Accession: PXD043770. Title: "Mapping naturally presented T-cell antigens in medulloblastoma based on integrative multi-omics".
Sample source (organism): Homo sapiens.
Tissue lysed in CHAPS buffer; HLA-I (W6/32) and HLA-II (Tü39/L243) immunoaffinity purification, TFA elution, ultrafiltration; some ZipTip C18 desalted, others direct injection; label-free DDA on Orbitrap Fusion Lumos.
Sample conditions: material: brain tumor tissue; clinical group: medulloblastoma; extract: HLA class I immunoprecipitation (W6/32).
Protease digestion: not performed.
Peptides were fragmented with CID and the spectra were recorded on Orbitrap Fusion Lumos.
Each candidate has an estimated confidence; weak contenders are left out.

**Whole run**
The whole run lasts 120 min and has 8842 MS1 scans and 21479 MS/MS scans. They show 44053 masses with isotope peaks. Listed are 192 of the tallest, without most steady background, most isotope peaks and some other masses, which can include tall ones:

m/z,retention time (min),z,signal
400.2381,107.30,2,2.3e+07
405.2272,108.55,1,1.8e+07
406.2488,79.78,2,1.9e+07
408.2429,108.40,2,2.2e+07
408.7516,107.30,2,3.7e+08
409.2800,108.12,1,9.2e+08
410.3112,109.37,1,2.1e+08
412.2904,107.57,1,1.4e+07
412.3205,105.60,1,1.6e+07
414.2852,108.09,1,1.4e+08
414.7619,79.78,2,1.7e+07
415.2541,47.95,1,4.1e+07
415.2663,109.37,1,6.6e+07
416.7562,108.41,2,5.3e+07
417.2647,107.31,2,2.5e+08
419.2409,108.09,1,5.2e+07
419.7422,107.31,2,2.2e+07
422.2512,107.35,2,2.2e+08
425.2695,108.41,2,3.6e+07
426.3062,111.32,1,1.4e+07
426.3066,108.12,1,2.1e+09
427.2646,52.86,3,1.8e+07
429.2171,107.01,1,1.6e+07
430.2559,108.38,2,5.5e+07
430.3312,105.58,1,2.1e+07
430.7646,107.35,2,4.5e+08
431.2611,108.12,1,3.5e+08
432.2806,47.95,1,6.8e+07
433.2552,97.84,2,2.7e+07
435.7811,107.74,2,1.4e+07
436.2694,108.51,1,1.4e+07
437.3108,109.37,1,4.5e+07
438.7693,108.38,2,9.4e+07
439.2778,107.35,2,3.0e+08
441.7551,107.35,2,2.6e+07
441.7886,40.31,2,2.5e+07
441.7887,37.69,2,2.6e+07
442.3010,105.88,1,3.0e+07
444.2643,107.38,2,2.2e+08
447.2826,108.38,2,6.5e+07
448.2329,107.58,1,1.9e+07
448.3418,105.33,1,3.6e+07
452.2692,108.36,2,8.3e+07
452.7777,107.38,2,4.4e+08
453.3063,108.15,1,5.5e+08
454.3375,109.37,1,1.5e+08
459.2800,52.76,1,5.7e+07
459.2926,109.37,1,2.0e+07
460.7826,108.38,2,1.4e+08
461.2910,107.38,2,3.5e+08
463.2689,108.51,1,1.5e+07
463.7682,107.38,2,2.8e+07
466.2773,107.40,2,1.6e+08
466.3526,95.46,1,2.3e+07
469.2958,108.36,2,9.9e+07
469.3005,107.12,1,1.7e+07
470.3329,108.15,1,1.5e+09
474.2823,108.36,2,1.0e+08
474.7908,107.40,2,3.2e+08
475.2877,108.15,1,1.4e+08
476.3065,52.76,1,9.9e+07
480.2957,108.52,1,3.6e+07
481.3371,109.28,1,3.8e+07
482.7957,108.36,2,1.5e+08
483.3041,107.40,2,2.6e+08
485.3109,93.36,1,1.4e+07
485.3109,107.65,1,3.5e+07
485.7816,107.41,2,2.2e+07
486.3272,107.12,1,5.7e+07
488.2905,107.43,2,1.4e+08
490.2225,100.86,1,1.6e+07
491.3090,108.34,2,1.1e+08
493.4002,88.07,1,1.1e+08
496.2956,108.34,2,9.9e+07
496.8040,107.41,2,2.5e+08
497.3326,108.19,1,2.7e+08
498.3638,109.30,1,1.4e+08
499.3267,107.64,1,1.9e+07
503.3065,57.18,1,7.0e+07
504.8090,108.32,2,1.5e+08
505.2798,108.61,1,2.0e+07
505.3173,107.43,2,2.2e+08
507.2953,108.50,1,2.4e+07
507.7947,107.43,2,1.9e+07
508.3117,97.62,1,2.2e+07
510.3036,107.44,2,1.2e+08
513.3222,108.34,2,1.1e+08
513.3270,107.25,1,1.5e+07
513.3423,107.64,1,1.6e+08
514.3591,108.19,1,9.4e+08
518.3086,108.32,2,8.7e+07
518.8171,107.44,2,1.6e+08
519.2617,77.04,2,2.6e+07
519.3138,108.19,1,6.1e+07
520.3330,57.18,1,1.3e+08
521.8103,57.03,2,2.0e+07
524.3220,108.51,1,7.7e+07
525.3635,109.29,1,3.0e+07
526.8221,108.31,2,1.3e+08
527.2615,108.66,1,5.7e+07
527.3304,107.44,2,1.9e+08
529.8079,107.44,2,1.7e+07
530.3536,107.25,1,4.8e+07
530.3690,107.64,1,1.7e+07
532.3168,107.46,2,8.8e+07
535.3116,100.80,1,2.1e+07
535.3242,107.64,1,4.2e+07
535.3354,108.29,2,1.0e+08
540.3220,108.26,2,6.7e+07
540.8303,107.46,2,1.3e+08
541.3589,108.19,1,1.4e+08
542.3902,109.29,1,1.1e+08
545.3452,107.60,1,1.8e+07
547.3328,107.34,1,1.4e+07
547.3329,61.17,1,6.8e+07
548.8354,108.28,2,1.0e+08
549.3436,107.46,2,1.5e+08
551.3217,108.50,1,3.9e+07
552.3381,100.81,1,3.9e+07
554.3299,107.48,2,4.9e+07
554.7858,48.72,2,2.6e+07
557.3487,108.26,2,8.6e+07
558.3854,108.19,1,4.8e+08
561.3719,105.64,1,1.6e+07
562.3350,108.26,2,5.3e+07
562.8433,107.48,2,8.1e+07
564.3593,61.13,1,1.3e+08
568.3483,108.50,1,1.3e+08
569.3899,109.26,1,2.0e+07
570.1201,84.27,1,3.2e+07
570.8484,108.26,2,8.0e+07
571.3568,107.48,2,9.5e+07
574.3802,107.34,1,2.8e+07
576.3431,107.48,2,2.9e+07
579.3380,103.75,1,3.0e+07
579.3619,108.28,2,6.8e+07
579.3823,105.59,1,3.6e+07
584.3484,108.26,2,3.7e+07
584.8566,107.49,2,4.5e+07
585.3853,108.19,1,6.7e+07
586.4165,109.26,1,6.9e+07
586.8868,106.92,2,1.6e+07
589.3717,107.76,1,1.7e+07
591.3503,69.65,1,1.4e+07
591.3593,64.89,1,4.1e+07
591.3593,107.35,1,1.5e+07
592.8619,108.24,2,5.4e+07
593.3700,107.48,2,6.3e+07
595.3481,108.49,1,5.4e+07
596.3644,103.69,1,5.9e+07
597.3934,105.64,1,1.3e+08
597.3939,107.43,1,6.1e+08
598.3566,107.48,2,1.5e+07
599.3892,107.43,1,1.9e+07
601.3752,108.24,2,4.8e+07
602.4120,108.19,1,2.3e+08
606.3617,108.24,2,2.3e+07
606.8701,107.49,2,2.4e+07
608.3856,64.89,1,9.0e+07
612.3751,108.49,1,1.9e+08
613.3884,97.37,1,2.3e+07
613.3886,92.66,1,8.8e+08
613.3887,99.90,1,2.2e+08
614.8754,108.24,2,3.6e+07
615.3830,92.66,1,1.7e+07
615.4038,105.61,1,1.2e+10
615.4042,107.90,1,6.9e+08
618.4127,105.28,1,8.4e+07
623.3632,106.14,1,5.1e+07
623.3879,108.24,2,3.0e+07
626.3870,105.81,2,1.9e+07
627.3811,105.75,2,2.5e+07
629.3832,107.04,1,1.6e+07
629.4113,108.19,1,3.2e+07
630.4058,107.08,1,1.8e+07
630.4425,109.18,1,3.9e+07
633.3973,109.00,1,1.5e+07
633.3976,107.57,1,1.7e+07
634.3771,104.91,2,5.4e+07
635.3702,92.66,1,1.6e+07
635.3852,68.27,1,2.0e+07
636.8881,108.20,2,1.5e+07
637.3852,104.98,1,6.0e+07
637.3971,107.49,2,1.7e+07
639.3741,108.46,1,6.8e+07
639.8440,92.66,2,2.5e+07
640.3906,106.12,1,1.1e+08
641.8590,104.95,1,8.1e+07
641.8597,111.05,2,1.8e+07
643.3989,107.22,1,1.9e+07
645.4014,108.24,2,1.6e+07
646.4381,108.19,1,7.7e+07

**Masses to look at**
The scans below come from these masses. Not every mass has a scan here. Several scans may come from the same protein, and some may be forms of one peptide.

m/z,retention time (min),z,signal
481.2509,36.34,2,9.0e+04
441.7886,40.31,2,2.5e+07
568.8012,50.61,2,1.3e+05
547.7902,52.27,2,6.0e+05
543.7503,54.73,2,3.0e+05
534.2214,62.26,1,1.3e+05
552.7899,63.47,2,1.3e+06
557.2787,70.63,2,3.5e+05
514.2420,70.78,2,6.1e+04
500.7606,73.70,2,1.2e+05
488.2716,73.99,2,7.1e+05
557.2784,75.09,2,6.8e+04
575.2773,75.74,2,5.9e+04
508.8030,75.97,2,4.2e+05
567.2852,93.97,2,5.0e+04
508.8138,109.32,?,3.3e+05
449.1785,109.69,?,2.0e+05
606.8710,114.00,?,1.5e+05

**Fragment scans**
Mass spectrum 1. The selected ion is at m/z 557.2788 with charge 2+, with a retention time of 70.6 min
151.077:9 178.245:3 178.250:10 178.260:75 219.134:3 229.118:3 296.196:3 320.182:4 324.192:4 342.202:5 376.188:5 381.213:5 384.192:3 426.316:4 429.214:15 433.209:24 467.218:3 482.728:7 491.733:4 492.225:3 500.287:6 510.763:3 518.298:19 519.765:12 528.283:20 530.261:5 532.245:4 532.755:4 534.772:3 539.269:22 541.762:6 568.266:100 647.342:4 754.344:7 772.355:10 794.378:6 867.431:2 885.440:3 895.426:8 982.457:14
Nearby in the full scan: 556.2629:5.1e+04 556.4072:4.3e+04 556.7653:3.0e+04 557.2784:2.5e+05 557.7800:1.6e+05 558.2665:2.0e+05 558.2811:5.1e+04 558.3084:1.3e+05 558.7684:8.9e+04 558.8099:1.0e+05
Annotated peaks: 219.134: y2 +SL; 320.182: y3 +T; 467.218: y4 +M[Oxidation]; 568.266: y5 +T; 772.355: y7 +GF; 885.440: y8 +I; 229.118: b2 +EV; 342.202: b3 +I; 647.342: b6 +GFT; 794.378: b7 +M[Oxidation]; 895.426: b8 +T; 982.457: b9 +S; 754.344: y7-H2O; 867.431: y8-H2O; 324.192: b3-H2O; 381.213: b4-H2O; 528.283: b5-H2O
Best match: EVIGFTM[Oxidation]TSL (confidence 0.99)

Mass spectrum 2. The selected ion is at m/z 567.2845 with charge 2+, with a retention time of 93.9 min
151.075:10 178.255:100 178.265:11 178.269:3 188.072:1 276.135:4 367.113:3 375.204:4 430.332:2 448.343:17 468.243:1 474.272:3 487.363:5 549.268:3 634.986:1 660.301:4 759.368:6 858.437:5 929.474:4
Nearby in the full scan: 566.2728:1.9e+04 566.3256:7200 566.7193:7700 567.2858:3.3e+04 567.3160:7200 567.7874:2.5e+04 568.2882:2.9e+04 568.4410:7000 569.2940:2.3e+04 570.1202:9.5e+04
Annotated peaks: 276.135: y2 +AW; 375.204: y3 +V; 474.272: y4 +V; 660.301: b6; 759.368: b7 +V; 858.437: b8 +V; 929.474: b9 +A
Best match: DVSPFNVVAW (confidence 0.90)

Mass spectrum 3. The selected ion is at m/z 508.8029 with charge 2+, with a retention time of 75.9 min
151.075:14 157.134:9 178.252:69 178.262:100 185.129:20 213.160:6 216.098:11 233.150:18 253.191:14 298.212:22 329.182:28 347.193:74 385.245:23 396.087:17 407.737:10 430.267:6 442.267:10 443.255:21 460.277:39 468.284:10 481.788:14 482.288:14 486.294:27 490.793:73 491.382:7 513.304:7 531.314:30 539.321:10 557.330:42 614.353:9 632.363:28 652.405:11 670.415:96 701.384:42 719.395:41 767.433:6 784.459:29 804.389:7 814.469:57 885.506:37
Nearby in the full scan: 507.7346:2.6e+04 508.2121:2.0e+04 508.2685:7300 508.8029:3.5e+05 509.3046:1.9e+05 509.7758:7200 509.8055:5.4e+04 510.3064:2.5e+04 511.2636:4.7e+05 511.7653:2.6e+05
Annotated peaks: 233.150: y2 +TL; 347.193: y3 +N; 460.277: y4 +L; 531.314: y5 +A; 632.363: y6 +T; 719.395: y7 +S; 185.129: b2 +LA; 298.212: b3 +I; 385.245: b4 +S; 486.294: b5 +T; 557.330: b6 +A; 670.415: b7 +L; 784.459: b8 +N; 885.506: b9 +T; 329.182: y3-H2O; 442.267: y4-H2O; 443.255: y4-NH3; 513.304: y5-H2O; 614.353: y6-H2O; 701.384: y7-H2O; 814.469: y8-H2O; 468.284: b5-H2O; 539.321: b6-H2O; 652.405: b7-H2O; 767.433: b8-NH3; 157.134: a2; 216.098: internal NT
Best match: LAISTALNTL (confidence 0.99)

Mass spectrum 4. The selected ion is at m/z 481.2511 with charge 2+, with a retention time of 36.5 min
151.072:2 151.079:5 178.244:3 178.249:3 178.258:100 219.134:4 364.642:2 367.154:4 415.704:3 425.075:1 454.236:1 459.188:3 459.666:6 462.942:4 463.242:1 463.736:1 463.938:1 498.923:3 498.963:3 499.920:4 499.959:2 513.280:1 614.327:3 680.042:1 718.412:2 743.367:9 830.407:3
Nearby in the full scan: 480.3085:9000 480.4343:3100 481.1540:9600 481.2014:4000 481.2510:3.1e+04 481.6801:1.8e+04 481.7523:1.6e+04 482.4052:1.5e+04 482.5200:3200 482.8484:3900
Annotated peaks: 219.134: y2 +SL; 718.412: y6; 513.280: b4; 614.327: b5 +T; 743.367: b6 +E; 830.407: b7 +S; 415.704: b7²⁺
Best match: NERLTESL (confidence 0.90)

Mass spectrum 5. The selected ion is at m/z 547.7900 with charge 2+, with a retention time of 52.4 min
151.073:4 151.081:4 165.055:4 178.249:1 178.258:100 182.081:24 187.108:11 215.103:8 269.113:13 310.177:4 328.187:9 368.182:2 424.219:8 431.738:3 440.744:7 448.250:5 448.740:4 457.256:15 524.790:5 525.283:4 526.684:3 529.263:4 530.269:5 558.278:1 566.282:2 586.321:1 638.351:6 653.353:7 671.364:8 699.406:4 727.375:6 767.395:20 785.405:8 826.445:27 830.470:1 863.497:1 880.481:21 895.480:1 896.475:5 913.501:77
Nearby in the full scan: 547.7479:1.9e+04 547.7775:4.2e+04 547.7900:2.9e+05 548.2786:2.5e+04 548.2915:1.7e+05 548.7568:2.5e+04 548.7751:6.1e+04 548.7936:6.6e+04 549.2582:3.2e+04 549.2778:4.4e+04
Annotated peaks: 182.081: y1 +Y; 310.177: y2 +K; 424.219: y3 +N; 638.351: y5 +TI; 767.395: y6 +E; 880.481: y7 +I; 440.744: y7²⁺; 215.103: b2 +DV; 328.187: b3 +I; 558.278: b5 +ET; 671.364: b6 +I; 785.405: b7 +N; 913.501: b8 +K; 457.256: b8²⁺; 431.738: y7-H2O²⁺; 653.353: b6-H2O; 896.475: b8-NH3; 448.250: b8-H2O²⁺; 448.740: b8-NH3²⁺; 187.108: a2
Best match: DVIETINKY (confidence 0.99)

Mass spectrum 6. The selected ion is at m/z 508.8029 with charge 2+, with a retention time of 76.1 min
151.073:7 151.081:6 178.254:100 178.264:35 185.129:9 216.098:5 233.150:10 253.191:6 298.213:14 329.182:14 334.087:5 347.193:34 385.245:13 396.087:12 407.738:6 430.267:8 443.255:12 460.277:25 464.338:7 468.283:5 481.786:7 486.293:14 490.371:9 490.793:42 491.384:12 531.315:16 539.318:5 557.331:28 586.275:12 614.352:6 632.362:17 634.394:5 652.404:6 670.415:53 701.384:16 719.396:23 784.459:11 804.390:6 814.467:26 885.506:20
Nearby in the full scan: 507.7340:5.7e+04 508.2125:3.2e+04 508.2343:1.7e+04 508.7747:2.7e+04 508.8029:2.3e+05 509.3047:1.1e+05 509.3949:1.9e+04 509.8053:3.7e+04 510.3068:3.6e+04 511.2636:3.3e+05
The same precursor as scan 3 and at about the same time. The peaks in common include that scan's b8, b9, y2, y3, y4, y5, y6 and y7.
Annotated peaks: 233.150: y2 +TL; 347.193: y3 +N; 460.277: y4 +L; 531.315: y5 +A; 632.362: y6 +T; 719.396: y7 +S; 185.129: b2 +LA; 298.213: b3 +I; 385.245: b4 +S; 486.293: b5 +T; 557.331: b6 +A; 670.415: b7 +L; 784.459: b8 +N; 885.506: b9 +T; 329.182: y3-H2O; 443.255: y4-NH3; 614.352: y6-H2O; 701.384: y7-H2O; 814.467: y8-H2O; 468.283: b5-H2O; 539.318: b6-H2O; 652.404: b7-H2O; 216.098: internal NT
Best match: LAISTALNTL (confidence 0.99)

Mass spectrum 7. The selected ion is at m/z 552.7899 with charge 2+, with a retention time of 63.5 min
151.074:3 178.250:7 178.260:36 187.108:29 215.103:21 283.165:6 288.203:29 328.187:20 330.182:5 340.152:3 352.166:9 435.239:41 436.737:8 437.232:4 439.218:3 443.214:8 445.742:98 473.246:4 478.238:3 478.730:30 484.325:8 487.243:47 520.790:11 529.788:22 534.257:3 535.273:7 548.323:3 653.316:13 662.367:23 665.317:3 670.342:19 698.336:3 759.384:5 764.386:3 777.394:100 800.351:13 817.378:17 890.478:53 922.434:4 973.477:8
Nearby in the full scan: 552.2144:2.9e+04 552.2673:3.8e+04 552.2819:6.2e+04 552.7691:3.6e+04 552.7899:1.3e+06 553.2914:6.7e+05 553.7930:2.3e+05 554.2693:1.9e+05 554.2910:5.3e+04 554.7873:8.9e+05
Annotated peaks: 288.203: y2 +RL; 435.239: y3 +M[Oxidation]; 548.323: y4 +I; 662.367: y5 +N; 777.394: y6 +D; 890.478: y7 +I; 445.742: y7²⁺; 215.103: b2 +DV; 328.187: b3 +I; 443.214: b4 +D; 670.342: b6 +NI; 817.378: b7 +M[Oxidation]; 973.477: b8 +R; 487.243: b8²⁺; 484.325: y4-CH4SO; 759.384: y6-H2O; 436.737: y7-H2O²⁺; 437.232: y7-NH3²⁺; 653.316: b6-NH3; 800.351: b7-NH3; 478.238: b8-H2O²⁺; 478.730: b8-NH3²⁺; 187.108: a2; 520.790: precursor-CH4SO²⁺
Best match: DVIDNIM[Oxidation]RL (confidence 0.99)

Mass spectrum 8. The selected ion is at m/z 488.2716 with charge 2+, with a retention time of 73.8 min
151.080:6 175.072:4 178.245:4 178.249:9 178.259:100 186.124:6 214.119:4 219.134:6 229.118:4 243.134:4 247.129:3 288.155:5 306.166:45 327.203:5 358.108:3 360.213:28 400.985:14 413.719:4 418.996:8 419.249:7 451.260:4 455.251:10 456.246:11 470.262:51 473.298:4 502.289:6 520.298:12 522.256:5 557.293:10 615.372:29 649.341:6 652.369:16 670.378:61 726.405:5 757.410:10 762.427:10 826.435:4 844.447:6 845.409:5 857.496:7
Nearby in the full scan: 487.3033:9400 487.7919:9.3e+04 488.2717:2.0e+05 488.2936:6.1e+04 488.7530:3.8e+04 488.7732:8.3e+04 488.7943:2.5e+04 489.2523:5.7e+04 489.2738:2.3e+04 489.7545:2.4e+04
Annotated peaks: 219.134: y2 +SL; 306.166: y3 +S; 419.249: y4 +I; 520.298: y5 +T; 649.341: y6 +E; 762.427: y7 +I; 214.119: b2 +NV; 327.203: b3 +I; 456.246: b4 +E; 557.293: b5 +T; 670.378: b6 +I; 757.410: b7 +S; 844.447: b8 +S; 288.155: y3-H2O; 502.289: y5-H2O; 652.369: b6-H2O; 826.435: b8-H2O; 186.124: a2; 175.072: internal SS; 243.134: internal IE
Best match: NVIETISSL (confidence 0.99)

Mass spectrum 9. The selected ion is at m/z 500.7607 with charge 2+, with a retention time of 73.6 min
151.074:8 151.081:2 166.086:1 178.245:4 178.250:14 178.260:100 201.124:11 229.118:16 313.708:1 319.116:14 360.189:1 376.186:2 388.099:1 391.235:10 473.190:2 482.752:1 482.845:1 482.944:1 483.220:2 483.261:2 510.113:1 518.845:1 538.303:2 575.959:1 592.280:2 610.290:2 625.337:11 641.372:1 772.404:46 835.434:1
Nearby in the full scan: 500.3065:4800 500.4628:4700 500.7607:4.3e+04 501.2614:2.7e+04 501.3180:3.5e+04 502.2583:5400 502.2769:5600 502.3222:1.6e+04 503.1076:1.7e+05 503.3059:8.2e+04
Annotated peaks: 166.086: y1 +F; 391.235: y3 +PK; 538.303: y4 +F; 625.337: y5 +S; 772.404: y6 +F; 229.118: b2 +VE; 376.186: b3 +F; 610.290: b5 +SF; 835.434: b7 +PK; 592.280: b5-H2O; 201.124: a2
Best match: VEFSFPKF (confidence 0.99)

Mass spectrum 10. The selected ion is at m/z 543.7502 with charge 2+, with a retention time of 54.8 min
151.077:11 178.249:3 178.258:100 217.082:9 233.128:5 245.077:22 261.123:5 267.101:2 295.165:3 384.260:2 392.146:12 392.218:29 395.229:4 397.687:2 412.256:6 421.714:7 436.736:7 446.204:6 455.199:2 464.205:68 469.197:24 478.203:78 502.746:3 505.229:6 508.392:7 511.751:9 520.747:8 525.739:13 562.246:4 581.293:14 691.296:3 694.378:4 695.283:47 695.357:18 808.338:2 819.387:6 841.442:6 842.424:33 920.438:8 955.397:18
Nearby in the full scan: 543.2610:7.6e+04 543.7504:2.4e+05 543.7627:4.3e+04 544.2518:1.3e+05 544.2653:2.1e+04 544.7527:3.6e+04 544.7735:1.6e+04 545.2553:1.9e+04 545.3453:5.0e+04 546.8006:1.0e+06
Annotated peaks: 295.165: y2 +YL; 392.218: y3 +P; 695.357: y5 +RM[Oxidation]; 842.424: y6 +F; 421.714: y6²⁺; 245.077: b2 +DE; 392.146: b3 +F; 695.283: b5 +RM[Oxidation]; 955.397: b7 +PY; 478.203: b7²⁺; 469.197: b7-H2O²⁺; 217.082: a2; 511.751: precursor-CH4SO²⁺; 233.128: internal PY-CO; 261.123: internal PY
Best match: DEFRM[Oxidation]PYL (confidence 0.99)

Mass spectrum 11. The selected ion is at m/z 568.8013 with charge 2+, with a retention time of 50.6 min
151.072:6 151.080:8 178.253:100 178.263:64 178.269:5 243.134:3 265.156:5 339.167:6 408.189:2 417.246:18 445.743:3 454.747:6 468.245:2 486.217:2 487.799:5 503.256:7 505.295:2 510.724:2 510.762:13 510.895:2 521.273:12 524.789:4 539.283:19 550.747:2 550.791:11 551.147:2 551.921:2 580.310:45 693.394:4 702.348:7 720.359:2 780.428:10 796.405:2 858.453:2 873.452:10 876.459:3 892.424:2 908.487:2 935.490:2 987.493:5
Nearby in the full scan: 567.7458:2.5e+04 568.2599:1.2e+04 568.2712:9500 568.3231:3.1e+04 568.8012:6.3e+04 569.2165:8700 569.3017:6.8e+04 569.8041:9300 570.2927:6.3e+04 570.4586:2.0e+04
Annotated peaks: 417.246: y3 +REI; 580.310: y4 +Y; 693.394: y5 +L; 780.428: y6 +S; 908.487: y7 +Q; 454.747: y7²⁺; 720.359: b6; 876.459: b7 +R; 503.256: b8²⁺ +E; 243.134: y2-H2O; 445.743: y7-H2O²⁺; 339.167: b3-H2O; 539.283: b5-H2O; 702.348: b6-H2O; 858.453: b7-H2O; 987.493: b8-H2O
Best match: EVQSLYREI (confidence 0.99)

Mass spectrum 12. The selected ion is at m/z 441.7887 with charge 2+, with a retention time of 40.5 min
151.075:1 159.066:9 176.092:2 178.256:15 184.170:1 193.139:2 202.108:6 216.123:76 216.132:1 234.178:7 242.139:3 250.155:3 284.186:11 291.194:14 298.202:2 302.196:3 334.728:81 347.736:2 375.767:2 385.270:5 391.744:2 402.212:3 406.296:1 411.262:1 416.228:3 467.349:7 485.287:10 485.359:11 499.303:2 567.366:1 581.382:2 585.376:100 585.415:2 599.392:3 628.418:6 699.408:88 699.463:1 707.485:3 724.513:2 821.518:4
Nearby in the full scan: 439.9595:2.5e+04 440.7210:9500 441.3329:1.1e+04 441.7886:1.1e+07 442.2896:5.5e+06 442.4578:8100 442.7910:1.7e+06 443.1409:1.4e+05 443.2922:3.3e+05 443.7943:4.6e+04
Annotated peaks: nothing assigned
Best match: not identified

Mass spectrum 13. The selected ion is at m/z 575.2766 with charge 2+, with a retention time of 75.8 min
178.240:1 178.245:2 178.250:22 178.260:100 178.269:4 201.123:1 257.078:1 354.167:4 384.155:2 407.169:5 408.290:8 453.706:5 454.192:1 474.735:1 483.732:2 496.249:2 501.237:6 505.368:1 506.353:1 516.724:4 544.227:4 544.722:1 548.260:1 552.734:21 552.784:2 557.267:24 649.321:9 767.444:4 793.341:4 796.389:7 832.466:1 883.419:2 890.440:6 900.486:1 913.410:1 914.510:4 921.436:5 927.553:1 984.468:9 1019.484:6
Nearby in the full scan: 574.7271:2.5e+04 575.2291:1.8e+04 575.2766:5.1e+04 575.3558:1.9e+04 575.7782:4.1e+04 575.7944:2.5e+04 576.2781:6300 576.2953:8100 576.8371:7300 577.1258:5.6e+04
Annotated peaks: 354.167: y3 +STF; 501.237: y4 +F; 793.341: y6 +EY; 921.436: y7 +K; 649.321: b5; 796.389: b6 +F; 883.419: b7 +S; 984.468: b8 +T; 483.732: b8-H2O²⁺; 201.123: a2
Best match: DLKEYFSTF (confidence 0.99)

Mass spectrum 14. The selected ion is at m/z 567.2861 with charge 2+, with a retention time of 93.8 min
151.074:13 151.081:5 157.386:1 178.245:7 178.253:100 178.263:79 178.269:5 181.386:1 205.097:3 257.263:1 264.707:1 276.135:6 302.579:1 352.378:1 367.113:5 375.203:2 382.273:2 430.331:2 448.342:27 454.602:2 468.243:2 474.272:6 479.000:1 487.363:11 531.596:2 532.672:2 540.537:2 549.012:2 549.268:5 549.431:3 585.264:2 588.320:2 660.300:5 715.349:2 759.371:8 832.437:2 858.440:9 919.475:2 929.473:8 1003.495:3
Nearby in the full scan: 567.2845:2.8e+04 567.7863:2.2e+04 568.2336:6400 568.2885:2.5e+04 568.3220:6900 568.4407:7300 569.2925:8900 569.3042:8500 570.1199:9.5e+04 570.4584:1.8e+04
Same precursor as scan 2 and at about the same time. Recurring here: scan 2's b6, b7, b8, b9, y2, y3 and y4.
Annotated peaks: 205.097: y1 +W; 276.135: y2 +A; 375.203: y3 +V; 474.272: y4 +V; 588.320: y5 +N; 832.437: y7 +PF; 919.475: y8 +S; 660.300: b6; 759.371: b7 +V; 858.440: b8 +V; 929.473: b9 +A
Best match: DVSPFNVVAW (confidence 0.99)

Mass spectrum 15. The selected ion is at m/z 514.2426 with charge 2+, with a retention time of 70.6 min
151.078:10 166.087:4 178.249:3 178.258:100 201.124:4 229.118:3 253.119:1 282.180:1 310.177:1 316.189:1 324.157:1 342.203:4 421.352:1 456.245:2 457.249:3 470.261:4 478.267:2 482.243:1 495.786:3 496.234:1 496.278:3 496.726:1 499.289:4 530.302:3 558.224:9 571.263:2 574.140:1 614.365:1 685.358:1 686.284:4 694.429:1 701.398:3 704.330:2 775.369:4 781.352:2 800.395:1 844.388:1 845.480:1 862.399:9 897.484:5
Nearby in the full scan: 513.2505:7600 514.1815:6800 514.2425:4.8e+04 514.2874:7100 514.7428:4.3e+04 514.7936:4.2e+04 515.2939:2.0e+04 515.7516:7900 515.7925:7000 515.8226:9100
Annotated peaks: 166.087: y1 +F; 253.119: y2 +S; 324.157: y3 +A; 558.224: y5 +SM[Oxidation]; 686.284: y6 +Q; 229.118: b2 +DI; 342.203: b3 +I; 470.261: b4 +Q; 704.330: b6 +SM[Oxidation]; 775.369: b7 +A; 862.399: b8 +S; 781.352: y7-H2O; 844.388: b8-H2O; 201.124: a2; 482.243: precursor-CH4SO²⁺
Best match: DIIQSM[Oxidation]ASF (confidence 0.99)

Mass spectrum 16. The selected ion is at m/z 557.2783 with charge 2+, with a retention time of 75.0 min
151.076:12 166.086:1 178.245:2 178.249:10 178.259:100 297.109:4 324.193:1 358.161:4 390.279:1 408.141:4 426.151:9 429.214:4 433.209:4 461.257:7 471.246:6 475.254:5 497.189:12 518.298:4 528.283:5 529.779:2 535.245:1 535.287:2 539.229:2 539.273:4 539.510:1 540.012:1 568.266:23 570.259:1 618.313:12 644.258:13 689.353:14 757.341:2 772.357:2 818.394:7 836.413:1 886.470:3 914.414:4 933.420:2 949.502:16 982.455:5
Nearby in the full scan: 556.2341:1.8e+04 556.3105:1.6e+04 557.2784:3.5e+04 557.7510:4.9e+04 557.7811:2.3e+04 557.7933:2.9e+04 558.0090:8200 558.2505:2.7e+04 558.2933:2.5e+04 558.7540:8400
Same precursor as scan 1, but 4 min later. Recurring here: scan 1's b9, y5 and y7.
Annotated peaks: 568.266: y5; 772.357: y7 +GF; 982.455: b9; 324.193: b3-H2O; 528.283: b5-H2O
Best match: EVIGFTM[Oxidation]TSL (confidence 0.90)
Another precursor seems to contribute: DEIIFAEDY/2 at m/z 557.75, with 297.109: y2; 358.161: b3; 426.151: y3; 471.246: b4; 497.189: y4; 618.313: b5; 644.258: y5; 689.353: b6; 757.341: y6; 818.394: b7; 933.420: b8

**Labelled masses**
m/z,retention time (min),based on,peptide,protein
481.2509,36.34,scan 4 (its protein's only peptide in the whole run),NERLTESL,BET1 (rests on one peptide)
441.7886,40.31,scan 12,no label,-
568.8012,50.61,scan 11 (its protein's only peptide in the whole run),EVQSLYREI,RAD50 (rests on one peptide)
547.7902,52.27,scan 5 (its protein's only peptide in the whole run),DVIETINKY,PLCH2 (rests on one peptide)
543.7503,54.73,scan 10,DEFRM[Oxidation]PYL,STAU1
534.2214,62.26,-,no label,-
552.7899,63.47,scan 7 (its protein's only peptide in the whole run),DVIDNIM[Oxidation]RL,TFEB (rests on one peptide)
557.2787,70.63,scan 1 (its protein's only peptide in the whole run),EVIGFTM[Oxidation]TSL,DGKZ (rests on one peptide)
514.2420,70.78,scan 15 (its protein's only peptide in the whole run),DIIQSM[Oxidation]ASF,BBS2 (rests on one peptide)
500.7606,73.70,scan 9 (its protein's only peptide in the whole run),VEFSFPKF,PRX (rests on one peptide)
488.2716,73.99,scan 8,NVIETISSL,GCN1
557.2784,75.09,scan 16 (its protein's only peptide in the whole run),EVIGFTM[Oxidation]TSL,DGKZ (rests on one peptide)
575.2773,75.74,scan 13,DLKEYFSTF,TARDBP
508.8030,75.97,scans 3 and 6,LAISTALNTL,NOVA2
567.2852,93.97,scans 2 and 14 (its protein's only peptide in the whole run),DVSPFNVVAW,HGD (rests on one peptide)
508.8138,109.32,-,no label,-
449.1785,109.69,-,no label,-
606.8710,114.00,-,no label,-